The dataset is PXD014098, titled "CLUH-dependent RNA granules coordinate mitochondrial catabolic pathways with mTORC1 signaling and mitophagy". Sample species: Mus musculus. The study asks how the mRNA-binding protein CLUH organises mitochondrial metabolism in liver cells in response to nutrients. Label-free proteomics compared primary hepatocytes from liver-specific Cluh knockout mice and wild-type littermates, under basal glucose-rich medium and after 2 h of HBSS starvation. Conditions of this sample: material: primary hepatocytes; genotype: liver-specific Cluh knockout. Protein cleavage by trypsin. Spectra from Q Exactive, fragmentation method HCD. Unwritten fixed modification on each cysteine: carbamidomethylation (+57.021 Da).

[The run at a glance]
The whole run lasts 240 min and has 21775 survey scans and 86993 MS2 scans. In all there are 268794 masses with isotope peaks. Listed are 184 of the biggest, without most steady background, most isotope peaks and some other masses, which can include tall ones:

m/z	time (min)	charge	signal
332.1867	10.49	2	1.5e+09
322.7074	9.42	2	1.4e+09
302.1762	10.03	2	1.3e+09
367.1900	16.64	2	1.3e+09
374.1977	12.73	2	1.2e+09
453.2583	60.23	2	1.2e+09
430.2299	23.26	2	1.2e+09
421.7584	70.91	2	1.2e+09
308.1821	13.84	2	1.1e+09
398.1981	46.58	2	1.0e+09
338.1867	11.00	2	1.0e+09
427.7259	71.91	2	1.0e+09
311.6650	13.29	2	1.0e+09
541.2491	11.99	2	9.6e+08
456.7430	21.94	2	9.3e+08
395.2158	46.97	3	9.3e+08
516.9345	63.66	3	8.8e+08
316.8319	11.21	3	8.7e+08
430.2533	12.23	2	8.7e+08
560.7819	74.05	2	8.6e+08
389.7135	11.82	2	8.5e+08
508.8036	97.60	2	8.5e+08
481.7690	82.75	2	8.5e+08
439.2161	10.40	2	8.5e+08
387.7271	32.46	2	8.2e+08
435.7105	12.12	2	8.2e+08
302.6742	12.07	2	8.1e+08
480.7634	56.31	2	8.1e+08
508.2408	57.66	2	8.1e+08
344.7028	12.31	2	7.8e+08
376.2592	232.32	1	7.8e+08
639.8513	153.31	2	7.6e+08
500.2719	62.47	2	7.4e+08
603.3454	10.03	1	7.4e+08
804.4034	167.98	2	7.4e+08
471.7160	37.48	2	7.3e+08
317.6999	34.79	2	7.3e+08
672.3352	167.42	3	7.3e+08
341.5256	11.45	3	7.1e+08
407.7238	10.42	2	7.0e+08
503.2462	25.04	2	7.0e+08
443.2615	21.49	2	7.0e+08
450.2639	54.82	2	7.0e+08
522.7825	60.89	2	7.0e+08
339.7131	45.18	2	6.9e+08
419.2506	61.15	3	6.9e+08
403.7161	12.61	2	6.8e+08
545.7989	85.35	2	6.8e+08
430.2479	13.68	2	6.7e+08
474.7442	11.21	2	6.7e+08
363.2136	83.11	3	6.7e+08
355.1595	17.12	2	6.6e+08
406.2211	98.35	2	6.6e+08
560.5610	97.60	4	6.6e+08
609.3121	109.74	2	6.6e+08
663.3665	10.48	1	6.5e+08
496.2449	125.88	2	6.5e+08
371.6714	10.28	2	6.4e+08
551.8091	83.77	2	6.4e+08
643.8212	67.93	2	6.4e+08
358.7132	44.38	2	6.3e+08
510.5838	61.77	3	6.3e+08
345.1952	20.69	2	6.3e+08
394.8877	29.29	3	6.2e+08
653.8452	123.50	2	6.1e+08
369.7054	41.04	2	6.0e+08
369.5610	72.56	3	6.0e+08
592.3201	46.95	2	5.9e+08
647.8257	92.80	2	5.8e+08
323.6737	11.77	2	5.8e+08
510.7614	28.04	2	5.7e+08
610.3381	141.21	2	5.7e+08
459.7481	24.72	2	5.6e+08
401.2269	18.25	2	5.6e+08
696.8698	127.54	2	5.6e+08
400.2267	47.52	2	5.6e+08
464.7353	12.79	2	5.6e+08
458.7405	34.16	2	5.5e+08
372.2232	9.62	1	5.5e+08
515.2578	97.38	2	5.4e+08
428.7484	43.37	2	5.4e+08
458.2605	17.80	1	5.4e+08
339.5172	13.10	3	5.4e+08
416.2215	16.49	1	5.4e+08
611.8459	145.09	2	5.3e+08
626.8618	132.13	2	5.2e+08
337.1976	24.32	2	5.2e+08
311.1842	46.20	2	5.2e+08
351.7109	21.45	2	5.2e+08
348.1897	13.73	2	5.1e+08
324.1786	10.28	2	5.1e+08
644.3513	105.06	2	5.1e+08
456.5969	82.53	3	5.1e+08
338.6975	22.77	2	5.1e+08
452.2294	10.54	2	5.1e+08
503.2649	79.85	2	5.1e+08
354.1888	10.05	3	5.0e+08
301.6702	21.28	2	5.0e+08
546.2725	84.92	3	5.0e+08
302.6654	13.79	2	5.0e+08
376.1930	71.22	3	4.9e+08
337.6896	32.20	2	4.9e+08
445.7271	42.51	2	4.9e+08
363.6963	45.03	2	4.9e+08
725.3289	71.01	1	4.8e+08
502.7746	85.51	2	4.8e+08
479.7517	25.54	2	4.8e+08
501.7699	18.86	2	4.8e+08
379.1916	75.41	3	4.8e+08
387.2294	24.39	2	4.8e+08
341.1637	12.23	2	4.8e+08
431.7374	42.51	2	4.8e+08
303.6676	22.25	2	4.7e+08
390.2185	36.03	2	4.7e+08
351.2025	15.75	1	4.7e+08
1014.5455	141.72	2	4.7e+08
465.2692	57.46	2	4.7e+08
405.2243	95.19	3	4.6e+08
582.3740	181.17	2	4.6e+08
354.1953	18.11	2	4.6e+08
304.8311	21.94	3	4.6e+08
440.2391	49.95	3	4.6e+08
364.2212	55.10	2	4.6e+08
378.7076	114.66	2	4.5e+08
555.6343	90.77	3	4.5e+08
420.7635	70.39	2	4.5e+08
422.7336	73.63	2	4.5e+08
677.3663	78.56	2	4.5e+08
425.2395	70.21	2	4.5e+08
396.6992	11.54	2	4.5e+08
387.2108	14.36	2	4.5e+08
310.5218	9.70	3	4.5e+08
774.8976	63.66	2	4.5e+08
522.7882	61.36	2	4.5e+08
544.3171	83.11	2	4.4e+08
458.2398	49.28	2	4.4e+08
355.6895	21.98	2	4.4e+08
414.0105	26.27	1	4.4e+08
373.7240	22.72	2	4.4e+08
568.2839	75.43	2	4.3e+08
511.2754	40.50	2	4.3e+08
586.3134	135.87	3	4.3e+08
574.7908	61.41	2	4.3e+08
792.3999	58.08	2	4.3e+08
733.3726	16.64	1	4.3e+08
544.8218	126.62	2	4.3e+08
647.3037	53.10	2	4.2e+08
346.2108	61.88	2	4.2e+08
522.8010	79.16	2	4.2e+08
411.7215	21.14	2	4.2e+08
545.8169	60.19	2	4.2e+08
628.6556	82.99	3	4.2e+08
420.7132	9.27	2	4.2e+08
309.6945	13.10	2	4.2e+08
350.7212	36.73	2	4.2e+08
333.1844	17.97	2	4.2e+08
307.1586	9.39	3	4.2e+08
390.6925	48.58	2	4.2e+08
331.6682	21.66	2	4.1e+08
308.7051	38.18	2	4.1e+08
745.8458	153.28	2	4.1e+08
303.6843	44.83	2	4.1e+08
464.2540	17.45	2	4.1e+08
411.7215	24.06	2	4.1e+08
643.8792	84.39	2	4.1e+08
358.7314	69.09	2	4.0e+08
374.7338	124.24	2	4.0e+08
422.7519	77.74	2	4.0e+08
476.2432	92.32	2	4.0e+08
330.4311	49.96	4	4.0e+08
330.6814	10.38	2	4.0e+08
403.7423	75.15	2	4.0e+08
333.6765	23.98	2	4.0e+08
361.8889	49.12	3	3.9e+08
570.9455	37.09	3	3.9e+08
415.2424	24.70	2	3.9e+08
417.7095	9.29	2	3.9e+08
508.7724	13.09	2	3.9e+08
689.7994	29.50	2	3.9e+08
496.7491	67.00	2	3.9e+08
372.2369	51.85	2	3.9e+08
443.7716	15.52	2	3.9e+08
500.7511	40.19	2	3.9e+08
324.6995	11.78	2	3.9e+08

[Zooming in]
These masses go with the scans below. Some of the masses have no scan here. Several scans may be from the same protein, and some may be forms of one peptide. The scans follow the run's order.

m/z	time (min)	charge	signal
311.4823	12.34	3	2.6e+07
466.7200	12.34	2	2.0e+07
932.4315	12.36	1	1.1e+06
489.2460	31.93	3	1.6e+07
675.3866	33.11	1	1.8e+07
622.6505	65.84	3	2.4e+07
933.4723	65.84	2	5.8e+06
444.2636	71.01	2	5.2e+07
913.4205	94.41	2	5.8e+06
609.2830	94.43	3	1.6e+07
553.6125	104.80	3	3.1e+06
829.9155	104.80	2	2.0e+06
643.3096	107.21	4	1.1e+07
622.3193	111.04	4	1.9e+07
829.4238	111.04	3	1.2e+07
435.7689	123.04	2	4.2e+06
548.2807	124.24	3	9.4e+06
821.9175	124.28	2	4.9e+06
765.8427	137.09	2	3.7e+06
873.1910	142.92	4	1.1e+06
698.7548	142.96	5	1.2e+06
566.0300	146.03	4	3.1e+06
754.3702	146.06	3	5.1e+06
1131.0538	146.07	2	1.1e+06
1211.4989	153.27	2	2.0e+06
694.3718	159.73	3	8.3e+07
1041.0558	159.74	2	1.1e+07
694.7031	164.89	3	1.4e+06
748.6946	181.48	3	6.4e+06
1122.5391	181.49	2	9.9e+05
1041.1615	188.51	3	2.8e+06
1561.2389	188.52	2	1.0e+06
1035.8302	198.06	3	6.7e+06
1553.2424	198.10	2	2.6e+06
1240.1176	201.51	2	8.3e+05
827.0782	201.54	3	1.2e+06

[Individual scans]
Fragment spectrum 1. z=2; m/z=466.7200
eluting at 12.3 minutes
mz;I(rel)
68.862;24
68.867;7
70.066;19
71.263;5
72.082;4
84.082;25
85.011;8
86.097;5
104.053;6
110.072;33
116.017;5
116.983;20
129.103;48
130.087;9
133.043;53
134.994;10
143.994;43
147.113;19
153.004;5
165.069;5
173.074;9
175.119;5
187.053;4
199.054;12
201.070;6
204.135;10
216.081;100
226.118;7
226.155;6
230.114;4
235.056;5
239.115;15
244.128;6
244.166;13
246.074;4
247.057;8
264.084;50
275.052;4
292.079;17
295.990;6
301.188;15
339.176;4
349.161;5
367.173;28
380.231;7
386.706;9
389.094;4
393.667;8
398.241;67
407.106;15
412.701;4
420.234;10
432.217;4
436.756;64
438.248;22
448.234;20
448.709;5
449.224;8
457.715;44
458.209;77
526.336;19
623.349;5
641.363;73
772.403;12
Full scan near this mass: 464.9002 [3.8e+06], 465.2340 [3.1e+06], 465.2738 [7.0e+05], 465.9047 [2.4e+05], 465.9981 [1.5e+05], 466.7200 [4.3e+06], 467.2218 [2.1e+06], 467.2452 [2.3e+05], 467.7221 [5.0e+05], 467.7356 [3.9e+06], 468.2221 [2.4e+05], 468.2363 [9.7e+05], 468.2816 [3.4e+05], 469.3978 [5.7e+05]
Matched peaks: 147.113 y1 +K, 244.166 y2 +P, 301.188 y3 +G, 398.241 y4 +P, 526.336 y5 +K, 641.363 y6 +D, 772.403 y7 +M, 386.706 y7++, 292.079 b2 +CM, 407.106 b3 +D, 393.667 b7++, 129.103 y1-H2O, 130.087 y1-NH3, 226.155 y2-H2O, 380.231 y4-H2O, 623.349 y6-H2O, 389.094 b3-H2O, 133.043 a1, 264.084 a2, 457.715 p-H2O++, 458.209 p-NH3++, 244.128 int(DK), 70.066 immonium P, 84.082 immonium K-NH3, 104.053 immonium M
Ranking:
1. CMDKPGPK - 0.99
Protein: Mitochondrial import inner membrane translocase subunit Tim8 A (Timm8a1, Q9WVA2)

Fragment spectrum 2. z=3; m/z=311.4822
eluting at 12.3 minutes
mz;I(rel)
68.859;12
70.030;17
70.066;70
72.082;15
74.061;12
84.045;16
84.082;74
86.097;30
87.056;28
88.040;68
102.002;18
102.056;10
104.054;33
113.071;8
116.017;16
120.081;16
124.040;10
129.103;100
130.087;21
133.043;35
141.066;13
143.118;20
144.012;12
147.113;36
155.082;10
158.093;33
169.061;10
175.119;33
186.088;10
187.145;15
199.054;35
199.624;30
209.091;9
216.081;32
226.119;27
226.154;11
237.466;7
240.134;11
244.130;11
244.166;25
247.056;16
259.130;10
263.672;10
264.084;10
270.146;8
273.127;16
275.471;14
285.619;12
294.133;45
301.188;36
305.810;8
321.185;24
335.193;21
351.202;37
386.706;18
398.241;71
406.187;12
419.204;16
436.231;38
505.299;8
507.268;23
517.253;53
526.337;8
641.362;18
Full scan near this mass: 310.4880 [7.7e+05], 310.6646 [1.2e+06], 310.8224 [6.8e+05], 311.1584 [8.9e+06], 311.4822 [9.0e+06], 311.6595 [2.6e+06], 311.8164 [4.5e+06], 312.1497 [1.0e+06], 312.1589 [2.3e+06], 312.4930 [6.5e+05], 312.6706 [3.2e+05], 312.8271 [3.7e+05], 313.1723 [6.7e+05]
Same neutral mass as scan 1, in a different charge state and at about the same time. Recurring here: that scan's y1, y2, y3, y4, y5, y6 and y7++.
Matched peaks: 147.113 y1 +K, 74.061 y1++, 244.166 y2 +P, 301.188 y3 +G, 398.241 y4 +P, 199.624 y4++, 526.337 y5 +K, 263.672 y5++, 641.362 y6 +D, 321.185 y6++, 386.706 y7++ +M, 129.103 y1-H2O, 130.087 y1-NH3, 226.154 y2-H2O, 133.043 a1, 264.084 a2, 305.810 p-NH3+++, 70.066 immonium P, 84.082 immonium K-NH3, 88.040 immonium D, 104.054 immonium M
Ranking:
1. CMDKPGPK - 0.99
Protein: Mitochondrial import inner membrane translocase subunit Tim8 A (Timm8a1, Q9WVA2)

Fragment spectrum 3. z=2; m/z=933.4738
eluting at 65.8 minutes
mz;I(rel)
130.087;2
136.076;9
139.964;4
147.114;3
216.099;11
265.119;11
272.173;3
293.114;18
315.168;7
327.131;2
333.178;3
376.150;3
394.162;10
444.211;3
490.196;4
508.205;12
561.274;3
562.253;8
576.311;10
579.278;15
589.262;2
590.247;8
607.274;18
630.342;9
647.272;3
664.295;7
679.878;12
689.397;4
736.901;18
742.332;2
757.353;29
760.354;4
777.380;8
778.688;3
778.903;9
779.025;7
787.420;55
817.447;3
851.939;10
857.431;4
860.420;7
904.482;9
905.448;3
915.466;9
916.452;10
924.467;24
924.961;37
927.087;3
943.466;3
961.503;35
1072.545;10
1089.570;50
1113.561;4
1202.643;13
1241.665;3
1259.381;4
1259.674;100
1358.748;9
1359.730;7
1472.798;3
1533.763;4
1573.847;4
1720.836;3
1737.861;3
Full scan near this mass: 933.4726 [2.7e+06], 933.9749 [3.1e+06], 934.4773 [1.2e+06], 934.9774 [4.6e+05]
Matched peaks: 147.114 y1 +K, 333.178 y3 +GE, 576.311 y5 +SR, 689.397 y6 +L, 817.447 y7 +Q, 904.482 y8 +S, 961.503 y9 +G, 1089.570 y10 +Q, 1202.643 y11 +I, 1259.674 y12 +G, 630.342 y12++, 1358.748 y13 +V, 679.878 y13++, 1472.798 y14 +N, 736.901 y14++, 1573.847 y15 +T, 787.420 y15++, 851.939 y16++ +E, 293.114 b2 +YE, 394.162 b3 +T, 508.205 b4 +N, 607.274 b5 +V, 664.295 b6 +G, 777.380 b7 +I, 905.448 b8 +Q, 1533.763 b14, 860.420 b16++ +GE, 130.087 y1-NH3, 315.168 y3-H2O, 1072.545 y10-NH3, 1241.665 y12-H2O, 778.903 y15-NH3++, 376.150 b3-H2O, 490.196 b4-H2O, 589.262 b5-H2O, 590.247 b5-NH3, 647.272 b6-NH3, 760.354 b7-NH3, 265.119 a2, 579.278 a5, 924.467 p-H2O++, 924.961 p-NH3++, 216.099 int(TN), 444.211 int(ETNV), 136.076 immonium Y
Ranking:
1. YETNVGIQGSQLSRGEK - 0.99
Protein: Bile salt export pump (Abcb11, Q9QY30)

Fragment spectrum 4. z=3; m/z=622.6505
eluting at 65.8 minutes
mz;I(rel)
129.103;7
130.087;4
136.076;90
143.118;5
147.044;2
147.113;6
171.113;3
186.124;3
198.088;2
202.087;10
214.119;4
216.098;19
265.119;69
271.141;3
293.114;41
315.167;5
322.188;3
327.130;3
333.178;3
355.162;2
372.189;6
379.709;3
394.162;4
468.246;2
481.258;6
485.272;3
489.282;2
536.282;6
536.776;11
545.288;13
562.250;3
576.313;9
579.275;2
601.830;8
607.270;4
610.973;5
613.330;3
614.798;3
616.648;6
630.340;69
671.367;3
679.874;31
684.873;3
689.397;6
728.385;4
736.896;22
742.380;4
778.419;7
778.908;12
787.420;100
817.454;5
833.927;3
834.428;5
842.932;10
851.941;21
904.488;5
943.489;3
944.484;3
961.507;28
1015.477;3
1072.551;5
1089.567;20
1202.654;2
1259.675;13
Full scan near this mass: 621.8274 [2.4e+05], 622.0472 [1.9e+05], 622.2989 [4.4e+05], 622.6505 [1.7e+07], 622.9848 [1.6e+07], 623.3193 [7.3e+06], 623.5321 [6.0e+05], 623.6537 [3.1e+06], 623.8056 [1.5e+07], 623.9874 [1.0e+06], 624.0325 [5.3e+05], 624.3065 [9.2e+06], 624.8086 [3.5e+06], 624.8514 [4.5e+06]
The same neutral mass as scan 3, at another charge and at about the same time. Shared peaks include scan 3's y10, y11, y12, y12++, y13++, y14++, y15++ and y16++.
Matched peaks: 147.113 y1 +K, 333.178 y3 +GE, 489.282 y4 +R, 576.313 y5 +S, 689.397 y6 +L, 817.454 y7 +Q, 904.488 y8 +S, 961.507 y9 +G, 481.258 y9++, 1089.567 y10 +Q, 545.288 y10++, 1202.654 y11 +I, 601.830 y11++, 1259.675 y12 +G, 630.340 y12++, 679.874 y13++ +V, 736.896 y14++ +N, 787.420 y15++ +T, 851.941 y16++ +E, 293.114 b2 +YE, 394.162 b3 +T, 607.270 b5 +NV, 129.103 y1-H2O, 130.087 y1-NH3, 315.167 y3-H2O, 943.489 y9-H2O, 944.484 y9-NH3, 1072.551 y10-NH3, 536.282 y10-H2O++, 536.776 y10-NH3++, 671.367 y13-NH3++, 728.385 y14-NH3++, 778.419 y15-H2O++, 778.908 y15-NH3++, 842.932 y16-H2O++, 265.119 a2, 579.275 a5, 616.648 p-H2O+++, 143.118 int(GI-CO), 171.113 int(GI), 186.124 int(NV-CO), 198.088 int(TN-H2O), 214.119 int(NV), 216.098 int(TN), 271.141 int(NVG), 372.189 int(TNVG), 136.076 immonium Y
Ranking:
1. YETNVGIQGSQLSRGEK - 0.99
Protein: Bile salt export pump (Abcb11, Q9QY30)

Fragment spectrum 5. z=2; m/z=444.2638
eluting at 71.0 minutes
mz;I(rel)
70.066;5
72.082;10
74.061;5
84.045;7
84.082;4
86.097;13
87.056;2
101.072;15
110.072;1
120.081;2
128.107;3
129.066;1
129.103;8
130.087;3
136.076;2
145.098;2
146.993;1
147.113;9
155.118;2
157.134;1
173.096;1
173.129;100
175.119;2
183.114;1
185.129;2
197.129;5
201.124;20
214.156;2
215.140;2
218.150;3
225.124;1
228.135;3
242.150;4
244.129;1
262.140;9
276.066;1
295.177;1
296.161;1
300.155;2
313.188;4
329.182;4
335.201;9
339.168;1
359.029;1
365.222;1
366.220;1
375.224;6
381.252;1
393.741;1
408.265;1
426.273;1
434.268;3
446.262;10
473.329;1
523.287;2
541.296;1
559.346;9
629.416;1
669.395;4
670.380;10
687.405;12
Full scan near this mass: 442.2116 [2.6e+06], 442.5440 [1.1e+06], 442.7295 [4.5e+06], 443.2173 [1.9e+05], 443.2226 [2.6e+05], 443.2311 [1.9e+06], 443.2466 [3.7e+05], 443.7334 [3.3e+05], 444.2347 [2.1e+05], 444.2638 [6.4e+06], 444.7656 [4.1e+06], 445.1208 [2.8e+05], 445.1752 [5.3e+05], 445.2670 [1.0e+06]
Matched peaks: 147.113 y1 +K, 262.140 y2 +D, 375.224 y3 +L, 446.262 y4 +A, 559.346 y5 +L, 687.405 y6 +Q, 393.741 y7++ +V, 201.124 b2 +TV, 329.182 b3 +Q, 129.103 y1-H2O, 130.087 y1-NH3, 244.129 y2-H2O, 669.395 y6-H2O, 670.380 y6-NH3, 335.201 y6-H2O++, 183.114 b2-H2O, 74.061 a1, 173.129 a2, 157.134 int(LA-CO), 185.129 int(LA), 214.156 int(QL-CO), 228.135 int(VQ), 242.150 int(QL), 300.155 int(ALD), 313.188 int(QLA), 426.273 int(QLAL), 72.082 immonium V, 84.045 immonium Q-NH3, 84.082 immonium K-NH3, 86.097 immonium L/I, 101.072 immonium Q
Ranking:
1. TVQLALDK - 0.99
Protein: Bile salt export pump (Abcb11, Q9QY30)

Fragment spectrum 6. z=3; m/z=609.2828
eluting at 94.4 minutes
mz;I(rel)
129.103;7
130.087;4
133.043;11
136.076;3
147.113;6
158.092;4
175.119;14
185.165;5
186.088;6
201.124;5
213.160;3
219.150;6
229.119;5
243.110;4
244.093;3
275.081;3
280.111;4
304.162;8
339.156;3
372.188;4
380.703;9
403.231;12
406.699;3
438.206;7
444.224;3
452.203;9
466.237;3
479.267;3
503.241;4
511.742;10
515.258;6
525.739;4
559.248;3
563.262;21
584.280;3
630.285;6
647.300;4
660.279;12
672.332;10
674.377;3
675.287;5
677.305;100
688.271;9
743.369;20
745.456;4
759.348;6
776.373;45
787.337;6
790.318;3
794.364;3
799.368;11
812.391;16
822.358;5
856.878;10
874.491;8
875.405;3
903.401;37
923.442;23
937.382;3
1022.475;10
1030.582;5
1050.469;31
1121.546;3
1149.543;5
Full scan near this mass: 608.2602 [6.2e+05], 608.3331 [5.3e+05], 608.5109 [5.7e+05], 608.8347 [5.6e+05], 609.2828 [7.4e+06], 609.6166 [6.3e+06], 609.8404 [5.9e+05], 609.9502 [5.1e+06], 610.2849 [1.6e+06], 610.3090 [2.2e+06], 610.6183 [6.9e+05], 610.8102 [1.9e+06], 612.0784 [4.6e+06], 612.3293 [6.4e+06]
Matched peaks: 175.119 y1 +R, 304.162 y2 +E, 403.231 y3 +V, 563.262 y4 +C, 677.305 y5 +N, 339.156 y5++, 776.373 y6 +V, 923.442 y7 +F, 799.368 y13++, 856.878 y14++ +D, 229.119 b2 +LD, 672.332 b6, 743.369 b7 +A, 372.188 b7++, 903.401 b8 +C, 452.203 b8++, 1050.469 b9 +F, 525.739 b9++, 1149.543 b10 +V, 158.092 y1-NH3, 660.279 y5-NH3, 759.348 y6-NH3, 201.124 a2, 875.405 a8, 1022.475 a9, 1121.546 a10, 275.081 int(NC), 444.224 int(SRAE), 133.043 immonium C(cam)
Ranking:
1. LDSRAEACFVNCVER - 0.99
Protein: Mitochondrial import inner membrane translocase subunit Tim8 A (Timm8a1, Q9WVA2)

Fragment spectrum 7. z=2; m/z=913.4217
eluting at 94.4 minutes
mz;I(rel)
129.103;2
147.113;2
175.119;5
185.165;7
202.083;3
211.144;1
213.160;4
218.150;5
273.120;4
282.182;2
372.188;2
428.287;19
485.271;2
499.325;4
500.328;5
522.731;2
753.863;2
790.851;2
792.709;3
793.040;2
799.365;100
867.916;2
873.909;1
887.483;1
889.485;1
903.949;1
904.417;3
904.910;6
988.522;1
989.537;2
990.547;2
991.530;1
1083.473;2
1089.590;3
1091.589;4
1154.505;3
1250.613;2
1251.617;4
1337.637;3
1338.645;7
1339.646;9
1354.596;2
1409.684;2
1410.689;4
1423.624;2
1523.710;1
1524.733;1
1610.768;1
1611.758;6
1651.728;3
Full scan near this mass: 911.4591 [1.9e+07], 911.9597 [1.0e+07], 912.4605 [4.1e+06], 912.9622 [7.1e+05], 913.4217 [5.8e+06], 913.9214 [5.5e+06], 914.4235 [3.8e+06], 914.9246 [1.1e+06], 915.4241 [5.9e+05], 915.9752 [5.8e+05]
The same neutral mass as scan 6, at another charge and at about the same time. Recurring here: that scan's b7++, y1 and y13++.
Matched peaks: 175.119 y1 +R, 1083.473 y8, 1154.505 y9 +A, 1354.596 y11 +AE, 799.365 y13++ +SR, 372.188 b7++, 1423.624 b12, 1651.728 b14 +VE, 790.851 y13-NH3++, 904.417 p-H2O++, 904.910 p-NH3++
Ranking:
1. LDSRAEACFVNCVER - 0.90
Protein: Mitochondrial import inner membrane translocase subunit Tim8 A (Timm8a1, Q9WVA2)

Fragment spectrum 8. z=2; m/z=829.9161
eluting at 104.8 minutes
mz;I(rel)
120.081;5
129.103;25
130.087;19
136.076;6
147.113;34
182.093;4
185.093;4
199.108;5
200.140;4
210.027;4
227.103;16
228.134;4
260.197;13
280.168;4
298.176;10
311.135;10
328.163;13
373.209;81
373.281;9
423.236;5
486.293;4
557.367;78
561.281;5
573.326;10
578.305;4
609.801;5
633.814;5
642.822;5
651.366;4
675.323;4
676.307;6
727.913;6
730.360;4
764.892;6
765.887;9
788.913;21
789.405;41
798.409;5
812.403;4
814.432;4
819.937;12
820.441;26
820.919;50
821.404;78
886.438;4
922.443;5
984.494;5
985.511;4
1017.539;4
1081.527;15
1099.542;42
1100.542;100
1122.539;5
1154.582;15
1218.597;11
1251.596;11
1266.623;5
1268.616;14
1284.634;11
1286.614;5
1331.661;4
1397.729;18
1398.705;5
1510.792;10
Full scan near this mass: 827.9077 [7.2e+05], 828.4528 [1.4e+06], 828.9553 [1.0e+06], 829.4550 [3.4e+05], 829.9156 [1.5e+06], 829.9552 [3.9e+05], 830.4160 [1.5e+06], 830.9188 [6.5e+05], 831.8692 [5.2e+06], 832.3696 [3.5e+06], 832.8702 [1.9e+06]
Matched peaks: 147.113 y1 +K, 373.209 y3 +PE, 486.293 y4 +L, 573.326 y5 +S, 1081.527 y9, 1218.597 y10 +H, 609.801 y10++, 1331.661 y11 +L, 730.360 y12++ +Q, 765.887 y13++ +A, 328.163 b3 +QAQ, 578.305 b5 +LH, 1286.614 b11, 129.103 y1-H2O, 130.087 y1-NH3, 1154.582 y10-CH4SO, 182.093 b2-H2O, 311.135 b3-NH3, 423.236 b4-H2O, 561.281 b5-NH3, 675.323 b6-H2O, 676.307 b6-NH3, 922.443 b8-NH3, 1268.616 b11-H2O, 820.919 p-H2O++, 821.404 p-NH3++, 199.108 int(PE-CO), 227.103 int(PE), 280.168 int(SLP-H2O), 298.176 int(SLP), 120.081 immonium F
Ranking:
1. QAQLHDFVM(ox)SLPEK - 0.99
Protein: Bile salt export pump (Abcb11, Q9QY30)

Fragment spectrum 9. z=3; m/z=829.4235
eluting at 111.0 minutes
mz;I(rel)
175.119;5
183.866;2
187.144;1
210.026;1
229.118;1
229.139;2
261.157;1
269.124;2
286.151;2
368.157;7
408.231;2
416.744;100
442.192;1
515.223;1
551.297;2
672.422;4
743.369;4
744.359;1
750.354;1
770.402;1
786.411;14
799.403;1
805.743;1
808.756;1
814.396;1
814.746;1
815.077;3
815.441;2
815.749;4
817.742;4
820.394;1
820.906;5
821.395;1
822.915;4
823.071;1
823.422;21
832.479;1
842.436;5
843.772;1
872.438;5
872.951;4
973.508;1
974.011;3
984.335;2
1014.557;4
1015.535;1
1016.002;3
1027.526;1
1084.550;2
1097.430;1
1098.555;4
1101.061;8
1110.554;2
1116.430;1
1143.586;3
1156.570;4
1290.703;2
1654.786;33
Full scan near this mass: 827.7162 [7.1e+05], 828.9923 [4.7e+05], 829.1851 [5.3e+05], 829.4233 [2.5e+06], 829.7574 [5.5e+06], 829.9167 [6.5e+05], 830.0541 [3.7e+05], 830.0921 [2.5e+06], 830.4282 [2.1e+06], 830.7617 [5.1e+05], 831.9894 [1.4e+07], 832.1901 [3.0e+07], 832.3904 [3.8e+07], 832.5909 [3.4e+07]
Matched peaks: 175.119 y1 +R, 832.479 y6, 416.744 y6++, 551.297 y9++ +GPD, 822.915 y14++, 1016.002 y18++, 1101.061 y20++ +GL, 786.411 y21+++ +R, 286.151 b2 +ER, 743.369 b7, 842.436 b8 +V, 1110.554 b11 +PGN, 1654.786 b16, 1156.570 b21++, 408.231 y6-NH3++, 1027.526 y8-NH3, 1084.550 y9-NH3, 814.396 y14-NH3++, 269.124 b2-NH3, 823.422 p-H2O+++, 229.118 int(EV)
Ranking:
1. ERGLGTEVPGNFQGPDPYRQLR - 0.90
Protein: Transmembrane protein 205 (Tmem205, Q91XE8)

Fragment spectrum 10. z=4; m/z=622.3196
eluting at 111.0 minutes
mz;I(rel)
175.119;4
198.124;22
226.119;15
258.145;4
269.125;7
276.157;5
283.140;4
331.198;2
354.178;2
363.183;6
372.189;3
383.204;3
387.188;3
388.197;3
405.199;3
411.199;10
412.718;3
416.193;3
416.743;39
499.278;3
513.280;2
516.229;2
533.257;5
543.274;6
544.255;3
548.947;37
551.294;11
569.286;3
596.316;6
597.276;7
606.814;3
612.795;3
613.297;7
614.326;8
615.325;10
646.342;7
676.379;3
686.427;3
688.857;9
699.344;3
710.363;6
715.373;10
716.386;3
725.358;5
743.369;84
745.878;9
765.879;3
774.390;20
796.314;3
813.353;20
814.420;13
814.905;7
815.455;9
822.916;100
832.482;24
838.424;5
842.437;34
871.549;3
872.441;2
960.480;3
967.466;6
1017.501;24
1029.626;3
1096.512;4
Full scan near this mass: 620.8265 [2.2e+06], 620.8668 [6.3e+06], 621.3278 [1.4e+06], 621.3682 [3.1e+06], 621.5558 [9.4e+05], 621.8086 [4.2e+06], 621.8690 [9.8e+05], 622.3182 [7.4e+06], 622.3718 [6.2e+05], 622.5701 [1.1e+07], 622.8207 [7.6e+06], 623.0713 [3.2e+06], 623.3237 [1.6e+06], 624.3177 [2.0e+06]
Same neutral mass as scan 9, in a different charge state and at about the same time. Shared peaks include that scan's b7, b8, y1, y6, y6++, y9++ and y14++.
Matched peaks: 175.119 y1 +R, 832.482 y6, 416.743 y6++, 551.294 y9++ +GPD, 615.325 y10++ +Q, 688.857 y11++ +F, 745.878 y12++ +N, 774.390 y13++ +G, 822.916 y14++ +P, 548.947 y14+++, 715.373 y19+++, 513.280 b5, 614.326 b6 +T, 743.369 b7 +E, 372.189 b7++, 842.437 b8 +V, 815.455 y6-NH3, 606.814 y10-NH3++, 765.879 y13-NH3++, 269.125 b2-NH3, 596.316 b6-H2O, 725.358 b7-H2O, 363.183 b7-H2O++, 412.718 b8-H2O++, 283.140 int(QGP), 387.188 int(GTEV), 416.193 int(PGNF), 544.255 int(PGNFQ)
Ranking:
1. ERGLGTEVPGNFQGPDPYRQLR - 0.99
Protein: Transmembrane protein 205 (Tmem205, Q91XE8)

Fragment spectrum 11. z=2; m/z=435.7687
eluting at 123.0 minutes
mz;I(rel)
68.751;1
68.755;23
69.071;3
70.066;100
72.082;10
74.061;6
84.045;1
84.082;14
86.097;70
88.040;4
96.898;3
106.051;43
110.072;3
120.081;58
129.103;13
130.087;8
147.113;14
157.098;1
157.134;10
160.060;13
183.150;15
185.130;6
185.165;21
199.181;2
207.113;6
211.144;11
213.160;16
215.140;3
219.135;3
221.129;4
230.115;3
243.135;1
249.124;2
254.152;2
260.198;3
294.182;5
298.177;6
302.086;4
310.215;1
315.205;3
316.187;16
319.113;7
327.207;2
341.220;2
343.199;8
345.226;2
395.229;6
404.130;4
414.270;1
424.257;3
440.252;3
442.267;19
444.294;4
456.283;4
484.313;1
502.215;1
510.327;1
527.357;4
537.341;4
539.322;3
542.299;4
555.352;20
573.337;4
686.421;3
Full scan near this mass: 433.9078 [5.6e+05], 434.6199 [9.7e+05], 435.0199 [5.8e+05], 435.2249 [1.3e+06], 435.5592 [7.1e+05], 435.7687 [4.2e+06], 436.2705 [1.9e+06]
Matched peaks: 106.051 y1 +S, 219.135 y2 +I, 316.187 y3 +P, 213.160 b2 +LV, 484.313 b5 +ITG, 555.352 b6 +A, 88.040 y1-H2O, 298.177 y3-H2O, 537.341 b6-H2O, 185.165 a2, 527.357 a6, 183.150 int(PI-CO), 211.144 int(PI), 215.140 int(IT), 230.115 int(TGA), 343.199 int(ITGA), 70.066 immonium P, 72.082 immonium V, 74.061 immonium T, 86.097 immonium L/I
Ranking:
1. LVITGAPIS - 0.98
Protein: Bile salt export pump (Abcb11, Q9QY30)

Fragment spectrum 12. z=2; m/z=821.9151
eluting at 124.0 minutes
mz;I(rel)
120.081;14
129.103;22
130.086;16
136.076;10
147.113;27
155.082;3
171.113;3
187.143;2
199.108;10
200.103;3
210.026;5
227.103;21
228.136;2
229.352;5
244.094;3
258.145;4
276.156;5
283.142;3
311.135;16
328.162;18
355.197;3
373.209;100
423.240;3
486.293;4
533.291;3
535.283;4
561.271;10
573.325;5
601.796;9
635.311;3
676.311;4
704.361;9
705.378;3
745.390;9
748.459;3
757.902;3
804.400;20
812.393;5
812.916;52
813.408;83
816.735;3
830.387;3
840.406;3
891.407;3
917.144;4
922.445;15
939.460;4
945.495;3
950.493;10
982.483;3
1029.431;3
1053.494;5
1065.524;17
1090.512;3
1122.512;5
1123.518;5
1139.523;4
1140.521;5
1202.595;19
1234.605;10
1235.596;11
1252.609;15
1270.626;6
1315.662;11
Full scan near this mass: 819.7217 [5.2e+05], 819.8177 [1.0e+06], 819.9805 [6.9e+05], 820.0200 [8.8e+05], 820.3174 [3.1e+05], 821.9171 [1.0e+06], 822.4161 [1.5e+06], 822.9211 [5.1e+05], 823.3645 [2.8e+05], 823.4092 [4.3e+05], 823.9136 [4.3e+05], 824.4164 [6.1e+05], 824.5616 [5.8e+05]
Relative to scan 8, this peptide measures about 16.00 Da lighter. Recurring here: scan 8's b3, y1, y3, y4 and y5. Moved by the same mass, divided by the ion's charge: that scan's b11 to 1270.626, y9 to 1065.524, y10 to 1202.595, y10++ to 601.796, y11 to 1315.662.
Matched peaks: 147.113 y1 +K, 276.156 y2 +E, 373.209 y3 +P, 486.293 y4 +L, 573.325 y5 +S, 704.361 y6 +M, 950.493 y8 +FV, 1065.524 y9 +D, 1202.595 y10 +H, 601.796 y10++, 1315.662 y11 +L, 200.103 b2 +QA, 328.162 b3 +Q, 840.406 b7, 939.460 b8 +V, 1270.626 b11 +MSL, 129.103 y1-H2O, 130.086 y1-NH3, 258.145 y2-H2O, 355.197 y3-H2O, 311.135 b3-NH3, 423.240 b4-H2O, 561.271 b5-NH3, 676.311 b6-NH3, 922.445 b8-NH3, 1053.494 b9-NH3, 1139.523 b10-H2O, 1140.521 b10-NH3, 1252.609 b11-H2O, 812.916 p-H2O++, 813.408 p-NH3++, 199.108 int(PE-CO), 227.103 int(PE), 120.081 immonium F
Ranking:
1. QAQLHDFVMSLPEK - 0.99
Protein: Bile salt export pump (Abcb11, Q9QY30)

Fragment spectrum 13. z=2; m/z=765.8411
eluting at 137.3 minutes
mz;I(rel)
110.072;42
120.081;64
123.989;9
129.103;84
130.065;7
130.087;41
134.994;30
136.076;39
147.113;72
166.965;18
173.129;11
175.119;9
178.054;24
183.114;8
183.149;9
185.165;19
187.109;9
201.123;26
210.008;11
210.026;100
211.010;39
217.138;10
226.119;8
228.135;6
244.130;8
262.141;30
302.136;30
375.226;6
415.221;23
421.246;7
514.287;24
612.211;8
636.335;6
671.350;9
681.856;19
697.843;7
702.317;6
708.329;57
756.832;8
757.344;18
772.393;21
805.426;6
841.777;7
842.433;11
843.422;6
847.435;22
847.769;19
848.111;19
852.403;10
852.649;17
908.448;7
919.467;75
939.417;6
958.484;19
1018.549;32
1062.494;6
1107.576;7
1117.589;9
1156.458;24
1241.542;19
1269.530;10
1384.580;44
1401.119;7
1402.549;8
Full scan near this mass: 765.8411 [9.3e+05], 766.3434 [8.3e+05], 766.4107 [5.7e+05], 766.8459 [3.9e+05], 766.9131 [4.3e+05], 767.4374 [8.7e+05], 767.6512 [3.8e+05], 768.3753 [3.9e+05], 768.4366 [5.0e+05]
Matched peaks: -
Ranking: unidentified

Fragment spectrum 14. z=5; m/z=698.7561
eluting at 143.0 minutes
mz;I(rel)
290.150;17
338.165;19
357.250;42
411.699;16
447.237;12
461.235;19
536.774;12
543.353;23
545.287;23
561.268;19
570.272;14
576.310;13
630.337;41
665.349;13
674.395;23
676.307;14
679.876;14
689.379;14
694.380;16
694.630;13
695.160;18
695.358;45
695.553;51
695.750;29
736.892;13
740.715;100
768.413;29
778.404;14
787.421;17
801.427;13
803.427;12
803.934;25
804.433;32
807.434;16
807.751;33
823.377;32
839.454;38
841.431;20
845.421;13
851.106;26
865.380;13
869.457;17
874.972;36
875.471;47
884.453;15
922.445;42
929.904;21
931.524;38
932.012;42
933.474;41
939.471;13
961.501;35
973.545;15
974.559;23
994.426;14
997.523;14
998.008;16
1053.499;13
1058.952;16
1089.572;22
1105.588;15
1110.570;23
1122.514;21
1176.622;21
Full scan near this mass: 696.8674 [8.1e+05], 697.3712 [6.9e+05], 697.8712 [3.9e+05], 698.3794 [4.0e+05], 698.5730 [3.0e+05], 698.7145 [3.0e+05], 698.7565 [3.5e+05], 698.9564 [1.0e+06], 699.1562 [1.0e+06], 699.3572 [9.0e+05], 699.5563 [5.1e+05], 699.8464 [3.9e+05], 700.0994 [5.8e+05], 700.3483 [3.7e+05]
Relative to scan 3, this peptide measures about 1623.81 Da heavier. Shared peaks include scan 3's y5, y9, y10, y12++, y13++, y14++ and y15++.
Matched peaks: 576.310 y5, 961.501 y9, 1089.572 y10 +Q, 545.287 y10++, 630.337 y12++ +GI, 679.876 y13++ +V, 736.892 y14++ +N, 787.421 y15++ +T, 933.474 y17++ +YE, 997.523 y18++ +K, 665.349 y18+++, 1110.570 y20++ +PE, 740.715 y20+++, 778.404 y21+++ +L, 807.434 y22+++ +S, 851.106 y23+++ +M, 939.471 b8, 536.774 y10-NH3++, 676.307 b6-NH3, 338.165 b6-H2O++, 823.377 b7-NH3, 411.699 b7-H2O++, 922.445 b8-NH3, 461.235 b8-H2O++, 1053.499 b9-NH3, 570.272 b10-H2O++, 695.160 p-H2O^5, 695.358 p-NH3^5, 695.553 p-NH3^5 13C, 695.750 p-NH3^5 13C2
Ranking:
1. QAQLHDFVMSLPEKYETNVGIQGSQLSRGEK - 0.90
Protein: Bile salt export pump (Abcb11, Q9QY30)

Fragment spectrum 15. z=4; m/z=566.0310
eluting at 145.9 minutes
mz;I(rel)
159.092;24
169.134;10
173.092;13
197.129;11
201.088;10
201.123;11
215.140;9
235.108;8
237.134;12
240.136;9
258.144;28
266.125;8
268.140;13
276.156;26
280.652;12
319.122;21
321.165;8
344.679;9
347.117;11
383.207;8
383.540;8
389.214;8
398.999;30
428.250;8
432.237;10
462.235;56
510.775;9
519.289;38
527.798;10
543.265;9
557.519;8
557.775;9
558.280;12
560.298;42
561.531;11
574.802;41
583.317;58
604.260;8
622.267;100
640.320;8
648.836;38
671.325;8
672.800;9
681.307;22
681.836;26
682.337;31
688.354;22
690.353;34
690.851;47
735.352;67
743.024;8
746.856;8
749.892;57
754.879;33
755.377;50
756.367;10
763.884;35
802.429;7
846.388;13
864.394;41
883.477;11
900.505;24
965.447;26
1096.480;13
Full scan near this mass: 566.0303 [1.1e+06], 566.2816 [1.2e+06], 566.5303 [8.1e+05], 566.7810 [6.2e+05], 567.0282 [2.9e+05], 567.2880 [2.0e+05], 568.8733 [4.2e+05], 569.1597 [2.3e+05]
Matched peaks: 276.156 y2 +EK, 462.235 y3 +W, 622.267 y4 +C, 735.352 y5 +L, 864.394 y6 +E, 965.447 y7 +T, 1096.480 y8 +M, 681.307 y10++ +HQ, 432.237 b3 +QRF, 560.298 b4 +Q, 280.652 b4++, 688.354 b5 +Q, 344.679 b5++, 900.505 b7 +LV, 519.289 b8++ +H, 583.317 b9++ +Q, 389.214 b9+++, 648.836 b10++ +M, 763.884 b12++ +TE, 258.144 y2-H2O, 604.260 y4-H2O, 846.388 y6-H2O, 672.800 y10-NH3++, 268.140 b2-NH3, 543.265 b4-NH3, 671.325 b5-NH3, 883.477 b7-NH3, 510.775 b8-NH3++, 574.802 b9-NH3++, 640.320 b10-NH3++, 690.353 b11-H2O++, 690.851 b11-NH3++, 754.879 b12-H2O++, 755.377 b12-NH3++, 561.531 p-H2O++++, 237.134 int(VH), 266.125 int(HQ), 319.122 int(CW-CO), 347.117 int(CW), 159.092 immonium W
Ranking:
1. QRFQQLVHQMTELCWEK - 0.99
Protein: Mitochondrial import inner membrane translocase subunit Tim8 A (Timm8a1, Q9WVA2)

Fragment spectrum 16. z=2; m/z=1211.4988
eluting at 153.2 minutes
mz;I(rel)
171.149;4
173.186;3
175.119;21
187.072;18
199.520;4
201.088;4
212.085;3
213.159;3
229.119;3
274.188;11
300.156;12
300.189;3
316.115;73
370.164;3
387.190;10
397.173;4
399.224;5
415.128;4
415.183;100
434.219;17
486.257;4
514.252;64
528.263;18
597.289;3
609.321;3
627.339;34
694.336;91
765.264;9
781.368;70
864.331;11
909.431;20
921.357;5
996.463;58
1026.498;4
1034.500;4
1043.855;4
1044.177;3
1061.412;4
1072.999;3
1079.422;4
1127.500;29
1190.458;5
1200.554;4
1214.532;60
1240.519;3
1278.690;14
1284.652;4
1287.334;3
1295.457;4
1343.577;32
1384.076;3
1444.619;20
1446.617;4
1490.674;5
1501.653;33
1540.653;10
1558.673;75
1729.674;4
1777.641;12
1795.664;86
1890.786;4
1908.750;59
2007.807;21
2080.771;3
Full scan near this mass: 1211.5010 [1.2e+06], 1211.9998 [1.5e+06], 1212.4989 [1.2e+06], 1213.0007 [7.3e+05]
Matched peaks: -
Ranking: no reliable match

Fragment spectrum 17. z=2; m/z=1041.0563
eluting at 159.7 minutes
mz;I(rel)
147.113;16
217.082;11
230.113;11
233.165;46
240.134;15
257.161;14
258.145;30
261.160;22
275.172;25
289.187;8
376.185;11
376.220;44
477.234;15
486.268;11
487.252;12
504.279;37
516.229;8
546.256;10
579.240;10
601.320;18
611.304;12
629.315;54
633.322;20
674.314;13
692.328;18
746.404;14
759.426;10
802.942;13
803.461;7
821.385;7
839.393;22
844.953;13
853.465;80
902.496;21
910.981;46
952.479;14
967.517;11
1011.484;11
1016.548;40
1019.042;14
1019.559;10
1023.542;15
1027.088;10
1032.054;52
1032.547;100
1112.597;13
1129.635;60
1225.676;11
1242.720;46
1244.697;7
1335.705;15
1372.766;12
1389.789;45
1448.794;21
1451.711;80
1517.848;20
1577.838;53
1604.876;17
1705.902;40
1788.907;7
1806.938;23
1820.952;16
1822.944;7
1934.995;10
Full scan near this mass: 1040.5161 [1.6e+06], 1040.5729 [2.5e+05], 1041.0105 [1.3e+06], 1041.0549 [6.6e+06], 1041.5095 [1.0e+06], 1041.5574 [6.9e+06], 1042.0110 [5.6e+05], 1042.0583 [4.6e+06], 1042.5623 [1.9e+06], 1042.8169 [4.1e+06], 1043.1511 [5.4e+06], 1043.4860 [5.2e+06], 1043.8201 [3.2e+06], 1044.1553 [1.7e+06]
Matched peaks: 147.113 y1 +K, 275.172 y2 +Q, 376.220 y3 +T, 504.279 y4 +Q, 633.322 y5 +E, 746.404 y6 +L, 1016.548 y8 +NR, 1129.635 y9 +L, 1242.720 y10 +I, 1389.789 y11 +F, 1517.848 y12 +Q, 759.426 y12++, 1604.876 y13 +S, 802.942 y13++, 1820.952 y15 +DT, 910.981 y15++, 967.517 y16++ +I, 261.160 b2 +FI, 376.185 b3 +D, 477.234 b4 +T, 692.328 b6 +SQ, 839.393 b7 +F, 952.479 b8 +I, 1335.705 b11 +LNR, 1448.794 b12 +L, 1577.838 b13 +E, 1705.902 b14 +Q, 1806.938 b15 +T, 1934.995 b16 +Q, 257.161 y2-H2O, 258.145 y2-NH3, 486.268 y4-H2O, 487.252 y4-NH3, 1112.597 y9-NH3, 1372.766 y11-NH3, 844.953 y14-NH3++, 546.256 b5-H2O, 674.314 b6-H2O, 821.385 b7-H2O, 233.165 a2, 1032.054 p-H2O++, 1032.547 p-NH3++, 217.082 int(DT), 230.113 int(QT)
Ranking:
1. FIDTSQFILNRLEQTQK - 0.99
Protein: Mitochondrial import inner membrane translocase subunit Tim8 A (Timm8a1, Q9WVA2) (or a close relative)
Looks chimeric with: KEEEIPETISFEMLDAAK (2+), giving 289.187 y3, 516.229 b4, 629.315 b5, 1011.484 y9, 1451.711 y13

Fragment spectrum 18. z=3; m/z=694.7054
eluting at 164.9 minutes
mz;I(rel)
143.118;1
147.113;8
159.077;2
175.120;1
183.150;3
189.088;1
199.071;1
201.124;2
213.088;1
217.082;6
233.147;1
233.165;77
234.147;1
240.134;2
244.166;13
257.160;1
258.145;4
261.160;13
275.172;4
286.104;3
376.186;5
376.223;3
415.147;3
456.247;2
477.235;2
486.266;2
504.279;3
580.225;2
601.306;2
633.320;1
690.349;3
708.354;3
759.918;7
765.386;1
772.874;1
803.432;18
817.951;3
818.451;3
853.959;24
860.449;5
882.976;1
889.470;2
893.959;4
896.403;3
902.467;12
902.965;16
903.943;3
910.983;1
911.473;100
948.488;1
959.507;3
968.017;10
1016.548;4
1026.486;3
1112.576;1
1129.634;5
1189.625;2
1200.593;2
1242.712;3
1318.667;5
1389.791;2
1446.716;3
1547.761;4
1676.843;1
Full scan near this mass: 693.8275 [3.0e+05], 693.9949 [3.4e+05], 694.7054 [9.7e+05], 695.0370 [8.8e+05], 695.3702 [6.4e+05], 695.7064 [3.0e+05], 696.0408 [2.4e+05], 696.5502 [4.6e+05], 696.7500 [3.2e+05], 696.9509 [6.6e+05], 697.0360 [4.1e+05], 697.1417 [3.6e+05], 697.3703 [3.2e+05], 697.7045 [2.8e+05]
Compared with scan 17, the neutral mass is about 1.00 Da heavier. The peaks in common include scan 17's y2, y3, y4, y5, y8, y9, y10 and y11. Moved by the same mass, divided by the ion's charge: that scan's y12++ to 759.918, y13++ to 803.432, y15++ to 911.473, y16++ to 968.017.
Matched peaks: 147.113 y1 +K, 275.172 y2 +Q, 376.223 y3 +T, 504.279 y4 +Q, 633.320 y5 +E, 1016.548 y8 +NRL, 1129.634 y9 +L, 1242.712 y10 +I, 1389.791 y11 +F, 759.918 y12++ +Q(deam), 803.432 y13++ +S, 853.959 y14++ +T, 911.473 y15++ +D, 968.017 y16++ +I, 261.160 b2 +FI, 376.186 b3 +D, 477.235 b4 +T, 257.160 y2-H2O, 258.145 y2-NH3, 486.266 y4-H2O, 902.467 y15-H2O++, 902.965 y15-NH3++, 233.165 a2, 189.088 int(TS), 199.071 int(DT-H2O), 217.082 int(DT)
Ranking:
1. FIDTSQ(deam)FILNRLEQTQK - 0.90
Protein: Mitochondrial import inner membrane translocase subunit Tim8 A (Timm8a1, Q9WVA2) (or a close relative)

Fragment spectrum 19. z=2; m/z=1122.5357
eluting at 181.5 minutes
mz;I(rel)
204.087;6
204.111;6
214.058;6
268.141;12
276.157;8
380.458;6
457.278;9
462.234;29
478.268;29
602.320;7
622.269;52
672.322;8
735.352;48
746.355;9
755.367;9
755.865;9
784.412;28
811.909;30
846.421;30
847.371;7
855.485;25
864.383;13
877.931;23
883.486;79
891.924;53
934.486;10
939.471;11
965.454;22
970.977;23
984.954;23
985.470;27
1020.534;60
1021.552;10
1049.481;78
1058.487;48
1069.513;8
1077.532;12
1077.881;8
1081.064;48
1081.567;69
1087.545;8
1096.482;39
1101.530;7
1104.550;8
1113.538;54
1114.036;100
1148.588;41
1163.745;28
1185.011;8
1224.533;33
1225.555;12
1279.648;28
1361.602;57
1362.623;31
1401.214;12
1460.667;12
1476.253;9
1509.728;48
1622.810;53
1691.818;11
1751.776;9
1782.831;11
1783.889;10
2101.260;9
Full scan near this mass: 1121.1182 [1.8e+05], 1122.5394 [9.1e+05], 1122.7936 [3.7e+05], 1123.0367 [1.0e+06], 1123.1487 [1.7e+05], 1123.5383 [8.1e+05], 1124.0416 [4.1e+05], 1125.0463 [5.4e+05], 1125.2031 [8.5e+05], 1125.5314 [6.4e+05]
Compared with scan 15, the neutral mass is about 17.04 Da lighter. Shared peaks include scan 15's y2, y3, y4, y5, y6, y7 and y8. Moved by the same mass, divided by the ion's charge: that scan's b7 to 883.486, b12++ to 755.367.
Matched peaks: 276.157 y2 +EK, 462.234 y3 +W, 622.269 y4 +C, 735.352 y5 +L, 864.383 y6 +E, 965.454 y7 +T, 1096.482 y8 +M, 1224.533 y9 +Q, 1361.602 y10 +H, 1460.667 y11 +V, 268.141 b2 +(pyro)-QR, 784.412 b6, 883.486 b7 +V, 1020.534 b8 +H, 1148.588 b9 +Q, 1279.648 b10 +M, 1509.728 b12 +TE, 755.367 b12++, 1622.810 b13 +L, 811.909 b13++, 1782.831 b14 +C, 891.924 b14++, 984.954 b15++ +W, 1049.481 b16++ +E, 847.371 y6-NH3, 746.355 b12-H2O++, 855.485 a7, 1113.538 p-H2O++, 1114.036 p-NH3++, 755.865 b12++ 13C
Ranking:
1. (pyro)-QRFQQLVHQMTELCWEK - 0.99
Protein: Mitochondrial import inner membrane translocase subunit Tim8 A (Timm8a1, Q9WVA2)

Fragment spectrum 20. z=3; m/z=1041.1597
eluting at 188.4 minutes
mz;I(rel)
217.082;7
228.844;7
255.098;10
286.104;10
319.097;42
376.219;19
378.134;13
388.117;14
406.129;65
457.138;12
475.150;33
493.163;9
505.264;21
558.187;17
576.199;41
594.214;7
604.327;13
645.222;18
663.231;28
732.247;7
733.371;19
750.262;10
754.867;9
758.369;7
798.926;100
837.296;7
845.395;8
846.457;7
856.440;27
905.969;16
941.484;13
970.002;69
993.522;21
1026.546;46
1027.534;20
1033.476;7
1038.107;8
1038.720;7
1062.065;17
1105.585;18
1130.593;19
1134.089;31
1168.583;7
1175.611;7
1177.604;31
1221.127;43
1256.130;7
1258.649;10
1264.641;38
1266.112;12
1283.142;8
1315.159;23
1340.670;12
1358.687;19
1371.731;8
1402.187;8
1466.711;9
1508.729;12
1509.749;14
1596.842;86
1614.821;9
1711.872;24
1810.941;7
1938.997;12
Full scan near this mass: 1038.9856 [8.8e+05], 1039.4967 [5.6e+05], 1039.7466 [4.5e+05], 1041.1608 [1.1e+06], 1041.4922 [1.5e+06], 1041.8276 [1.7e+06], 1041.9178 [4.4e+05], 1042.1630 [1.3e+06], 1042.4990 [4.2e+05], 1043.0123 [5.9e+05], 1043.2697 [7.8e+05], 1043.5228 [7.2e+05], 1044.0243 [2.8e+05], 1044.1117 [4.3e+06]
Matched peaks: 376.219 y3 +TQK, 505.264 y4 +E, 604.327 y5 +V, 733.371 y6 +E, 846.457 y7 +I, 993.522 y8 +F, 1130.593 y9 +H, 1258.649 y10 +Q, 1371.731 y11 +L, 1596.842 y13 +PQ, 798.926 y13++, 1711.872 y14 +D, 856.440 y14++, 1810.941 y15 +V, 905.969 y15++, 941.484 y16++ +A, 1938.997 y17 +G, 970.002 y17++, 1026.546 y18++ +L, 1062.065 y19++ +A, 1105.585 y20++ +S, 1134.089 y21++ +G, 1177.604 y22++ +S, 1221.127 y23++ +S, 1264.641 y24++ +S, 1315.159 y25++ +T, 1358.687 y26++ +S, 1402.187 y27++ +S, 1466.711 y28++ +E, 319.097 b2 +(ac)-M(ox)E, 406.129 b3 +S, 493.163 b4 +S, 594.214 b5 +T, 1256.130 y24-NH3++, 255.098 b2-CH4SO, 388.117 b3-H2O, 475.150 b4-H2O, 576.199 b5-H2O, 663.231 b6-H2O, 750.262 b7-H2O, 837.296 b8-H2O, 378.134 a3, 217.082 int(ES)
Ranking:
1. (ac)-M(ox)ESSTSSSGSALGAVDPQLQHFIEVETQK - 0.99
Protein: Mitochondrial import inner membrane translocase subunit Tim8 A (Timm8a1, Q9WVA2)

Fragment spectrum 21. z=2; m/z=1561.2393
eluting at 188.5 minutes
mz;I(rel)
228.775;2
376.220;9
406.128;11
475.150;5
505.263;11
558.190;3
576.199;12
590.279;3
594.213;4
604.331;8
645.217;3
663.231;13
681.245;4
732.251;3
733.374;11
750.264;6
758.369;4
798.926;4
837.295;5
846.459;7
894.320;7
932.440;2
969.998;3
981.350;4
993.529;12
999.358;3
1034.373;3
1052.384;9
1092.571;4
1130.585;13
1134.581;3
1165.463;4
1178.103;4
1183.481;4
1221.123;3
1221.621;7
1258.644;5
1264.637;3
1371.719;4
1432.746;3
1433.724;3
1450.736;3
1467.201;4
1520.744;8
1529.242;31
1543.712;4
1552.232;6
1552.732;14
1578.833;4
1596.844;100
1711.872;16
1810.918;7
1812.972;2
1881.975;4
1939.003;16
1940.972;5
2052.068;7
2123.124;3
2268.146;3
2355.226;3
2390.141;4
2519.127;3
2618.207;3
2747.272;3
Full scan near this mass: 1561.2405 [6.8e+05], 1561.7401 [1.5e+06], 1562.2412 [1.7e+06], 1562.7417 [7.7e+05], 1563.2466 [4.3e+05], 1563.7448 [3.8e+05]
The same neutral mass as scan 20, in a different charge state and at about the same time. Shared peaks include scan 20's y10, y11, y13, y14, y17, y17++, y23++ and y24++.
Matched peaks: 376.220 y3 +TQK, 505.263 y4 +E, 604.331 y5 +V, 733.374 y6 +E, 846.459 y7 +I, 993.529 y8 +F, 1130.585 y9 +H, 1258.644 y10 +Q, 1371.719 y11 +L, 1596.844 y13 +PQ, 1711.872 y14 +D, 1881.975 y16 +AV, 1939.003 y17 +G, 969.998 y17++, 2052.068 y18 +L, 2123.124 y19 +A, 1221.123 y23++, 1264.637 y24++ +S, 406.128 b3 +(ac)-M(ox)ES, 594.213 b5 +ST, 681.245 b6 +S, 999.358 b10, 1183.481 b12 +AL, 1578.833 y13-H2O, 475.150 b4-H2O, 576.199 b5-H2O, 663.231 b6-H2O, 750.264 b7-H2O, 837.295 b8-H2O, 894.320 b9-H2O, 981.350 b10-H2O, 1052.384 b11-H2O, 1165.463 b12-H2O, 1529.242 p-CH4SO++, 1552.232 p-H2O++, 1552.732 p-NH3++, 1221.621 y23++ 13C
Ranking:
1. (ac)-M(ox)ESSTSSSGSALGAVDPQLQHFIEVETQK - 0.99
Protein: Mitochondrial import inner membrane translocase subunit Tim8 A (Timm8a1, Q9WVA2)

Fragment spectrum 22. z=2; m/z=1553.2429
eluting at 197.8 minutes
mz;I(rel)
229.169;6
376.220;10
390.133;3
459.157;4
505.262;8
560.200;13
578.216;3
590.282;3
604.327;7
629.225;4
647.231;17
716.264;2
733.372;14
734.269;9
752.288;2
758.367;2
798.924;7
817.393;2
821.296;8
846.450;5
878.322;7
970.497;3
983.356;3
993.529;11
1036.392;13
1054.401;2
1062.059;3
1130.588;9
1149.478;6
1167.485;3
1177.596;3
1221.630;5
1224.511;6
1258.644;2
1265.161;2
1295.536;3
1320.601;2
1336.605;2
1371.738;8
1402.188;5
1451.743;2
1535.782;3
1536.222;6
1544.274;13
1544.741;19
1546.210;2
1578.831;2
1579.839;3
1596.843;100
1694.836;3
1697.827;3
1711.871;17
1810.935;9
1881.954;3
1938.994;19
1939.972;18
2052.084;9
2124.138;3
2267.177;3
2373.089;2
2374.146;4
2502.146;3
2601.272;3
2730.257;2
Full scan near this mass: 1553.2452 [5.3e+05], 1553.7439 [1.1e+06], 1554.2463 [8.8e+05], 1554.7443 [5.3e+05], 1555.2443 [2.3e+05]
Compared with scan 20, the neutral mass is about 15.99 Da lighter. The peaks in common include that scan's y11, y13, y14, y15, y17, y19++, y22++ and y27++. Moved by the same mass: scan 20's b3 to 390.133, b5 to 578.216.
Matched peaks: 376.220 y3 +TQK, 505.262 y4 +E, 604.327 y5 +V, 733.372 y6 +E, 846.450 y7 +I, 993.529 y8 +F, 1130.588 y9 +H, 1258.644 y10 +Q, 1371.738 y11 +L, 1596.843 y13 +PQ, 1711.871 y14 +D, 1810.935 y15 +V, 1881.954 y16 +A, 1938.994 y17 +G, 2052.084 y18 +L, 1062.059 y19++ +A, 2267.177 y21 +GS, 1177.596 y22++ +S, 1402.188 y27++, 390.133 b3 +(ac)-MES, 578.216 b5 +ST, 752.288 b7 +SS, 983.356 b10 +SGS, 1054.401 b11 +A, 1167.485 b12 +L, 1224.511 b13 +G, 1295.536 b14 +A, 2373.089 b23, 2502.146 b24 +E, 2730.257 b26 +VE, 1578.831 y13-H2O, 1579.839 y13-NH3, 1694.836 y14-NH3, 459.157 b4-H2O, 560.200 b5-H2O, 647.231 b6-H2O, 734.269 b7-H2O, 821.296 b8-H2O, 878.322 b9-H2O, 1036.392 b11-H2O, 1149.478 b12-H2O, 1544.741 p-NH3++
Ranking:
1. (ac)-MESSTSSSGSALGAVDPQLQHFIEVETQK - 0.99
Protein: Mitochondrial import inner membrane translocase subunit Tim8 A (Timm8a1, Q9WVA2)

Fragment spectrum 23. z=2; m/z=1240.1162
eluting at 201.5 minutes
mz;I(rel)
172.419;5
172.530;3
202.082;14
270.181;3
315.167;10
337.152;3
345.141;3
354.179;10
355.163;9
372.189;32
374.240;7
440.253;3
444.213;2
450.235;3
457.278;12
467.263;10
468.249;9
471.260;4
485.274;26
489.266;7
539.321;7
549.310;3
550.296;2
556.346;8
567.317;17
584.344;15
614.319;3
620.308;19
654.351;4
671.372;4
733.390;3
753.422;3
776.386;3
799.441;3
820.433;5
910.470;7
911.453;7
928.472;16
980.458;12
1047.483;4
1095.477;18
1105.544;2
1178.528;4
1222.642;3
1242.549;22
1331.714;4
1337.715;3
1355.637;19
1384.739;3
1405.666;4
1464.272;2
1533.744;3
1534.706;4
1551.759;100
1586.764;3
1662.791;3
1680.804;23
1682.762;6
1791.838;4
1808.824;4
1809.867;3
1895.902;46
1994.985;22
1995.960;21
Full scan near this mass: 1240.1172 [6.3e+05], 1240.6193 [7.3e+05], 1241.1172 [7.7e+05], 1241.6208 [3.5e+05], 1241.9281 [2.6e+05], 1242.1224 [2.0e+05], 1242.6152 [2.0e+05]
Matched peaks: 374.240 y3 +NIK, 489.266 y4 +D, 620.308 y5 +M, 733.390 y6 +I, 820.433 y7 +S, 980.458 y8 +C, 1095.477 y9 +D, 1242.549 y10 +F, 1355.637 y11 +L, 1551.759 y13 +PV, 776.386 y13++, 1680.804 y14 +E, 1808.824 y15 +Q, 1895.902 y16 +S, 1994.985 y17 +V, 202.082 b2 +SN, 315.167 b3 +I, 372.189 b4 +G, 485.274 b5 +I, 584.344 b6 +V, 671.372 b7 +S, 799.441 b8 +Q, 928.472 b9 +E, 1384.739 b13, 471.260 y4-H2O, 1533.744 y13-H2O, 1534.706 y13-NH3, 1662.791 y14-H2O, 1791.838 y15-NH3, 354.179 b4-H2O, 355.163 b4-NH3, 467.263 b5-H2O, 468.249 b5-NH3, 567.317 b6-NH3, 654.351 b7-NH3, 910.470 b9-H2O, 911.453 b9-NH3, 457.278 a5, 556.346 a6, 270.181 int(GIV), 345.141 int(SQE), 444.213 int(VSQE)
Ranking:
1. SNIGIVSQEPVLFDCSIMDNIK - 0.99
Protein: Bile salt export pump (Abcb11, Q9QY30)

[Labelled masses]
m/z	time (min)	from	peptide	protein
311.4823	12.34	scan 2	CMDKPGPK	Timm8a1
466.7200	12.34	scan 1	CMDKPGPK	Timm8a1
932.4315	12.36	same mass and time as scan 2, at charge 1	CMDKPGPK	Timm8a1
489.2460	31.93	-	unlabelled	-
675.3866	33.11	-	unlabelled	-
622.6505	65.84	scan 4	YETNVGIQGSQLSRGEK	Abcb11
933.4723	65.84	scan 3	YETNVGIQGSQLSRGEK	Abcb11
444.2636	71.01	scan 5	TVQLALDK	Abcb11
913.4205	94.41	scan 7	LDSRAEACFVNCVER	Timm8a1
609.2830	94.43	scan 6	LDSRAEACFVNCVER	Timm8a1
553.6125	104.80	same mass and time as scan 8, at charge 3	QAQLHDFVM(ox)SLPEK	Abcb11
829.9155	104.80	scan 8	QAQLHDFVM(ox)SLPEK	Abcb11
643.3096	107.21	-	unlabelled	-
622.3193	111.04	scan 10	ERGLGTEVPGNFQGPDPYRQLR	Tmem205
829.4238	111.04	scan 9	ERGLGTEVPGNFQGPDPYRQLR	Tmem205
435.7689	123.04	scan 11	LVITGAPIS	Abcb11
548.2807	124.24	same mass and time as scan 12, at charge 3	QAQLHDFVMSLPEK	Abcb11
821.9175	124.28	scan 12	QAQLHDFVMSLPEK	Abcb11
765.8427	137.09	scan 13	unlabelled	-
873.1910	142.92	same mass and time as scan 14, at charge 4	QAQLHDFVMSLPEKYETNVGIQGSQLSRGEK	Abcb11
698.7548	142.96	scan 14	QAQLHDFVMSLPEKYETNVGIQGSQLSRGEK	Abcb11
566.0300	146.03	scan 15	QRFQQLVHQMTELCWEK	Timm8a1
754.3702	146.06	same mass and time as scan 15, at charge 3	QRFQQLVHQMTELCWEK	Timm8a1
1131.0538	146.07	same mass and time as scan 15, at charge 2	QRFQQLVHQMTELCWEK	Timm8a1
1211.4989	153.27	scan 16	unlabelled	-
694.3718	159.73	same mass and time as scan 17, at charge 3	FIDTSQFILNRLEQTQK	Timm8a1 (or a close relative)
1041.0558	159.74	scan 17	FIDTSQFILNRLEQTQK	Timm8a1 (or a close relative)
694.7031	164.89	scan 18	FIDTSQ(deam)FILNRLEQTQK	Timm8a1 (or a close relative)
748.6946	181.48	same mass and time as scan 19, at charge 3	(pyro)-QRFQQLVHQMTELCWEK	Timm8a1
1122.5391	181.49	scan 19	(pyro)-QRFQQLVHQMTELCWEK	Timm8a1
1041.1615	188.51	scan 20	(ac)-M(ox)ESSTSSSGSALGAVDPQLQHFIEVETQK	Timm8a1
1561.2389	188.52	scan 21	(ac)-M(ox)ESSTSSSGSALGAVDPQLQHFIEVETQK	Timm8a1
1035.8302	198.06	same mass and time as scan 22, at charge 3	(ac)-MESSTSSSGSALGAVDPQLQHFIEVETQK	Timm8a1
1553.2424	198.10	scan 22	(ac)-MESSTSSSGSALGAVDPQLQHFIEVETQK	Timm8a1
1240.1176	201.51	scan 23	SNIGIVSQEPVLFDCSIMDNIK	Abcb11
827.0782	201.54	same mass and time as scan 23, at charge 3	SNIGIVSQEPVLFDCSIMDNIK	Abcb11

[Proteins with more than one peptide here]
- Scans 1, 2, 6, 7, 15, 17, 18, 19, 20, 21 and 22: 5 peptides of Mitochondrial import inner membrane translocase subunit Tim8 A (Timm8a1, Q9WVA2). These scans cover residues 1-86 of its 97 residues. 1 of the peptides could also come from a close relative.
- Scans 3, 4, 5, 8, 11, 12, 14 and 23: 6 peptides of Bile salt export pump (Abcb11, Q9QY30). These scans cover residues 1154-1175, 1194-1224, 1256-1263 and 1313-1321 of its 1321 residues.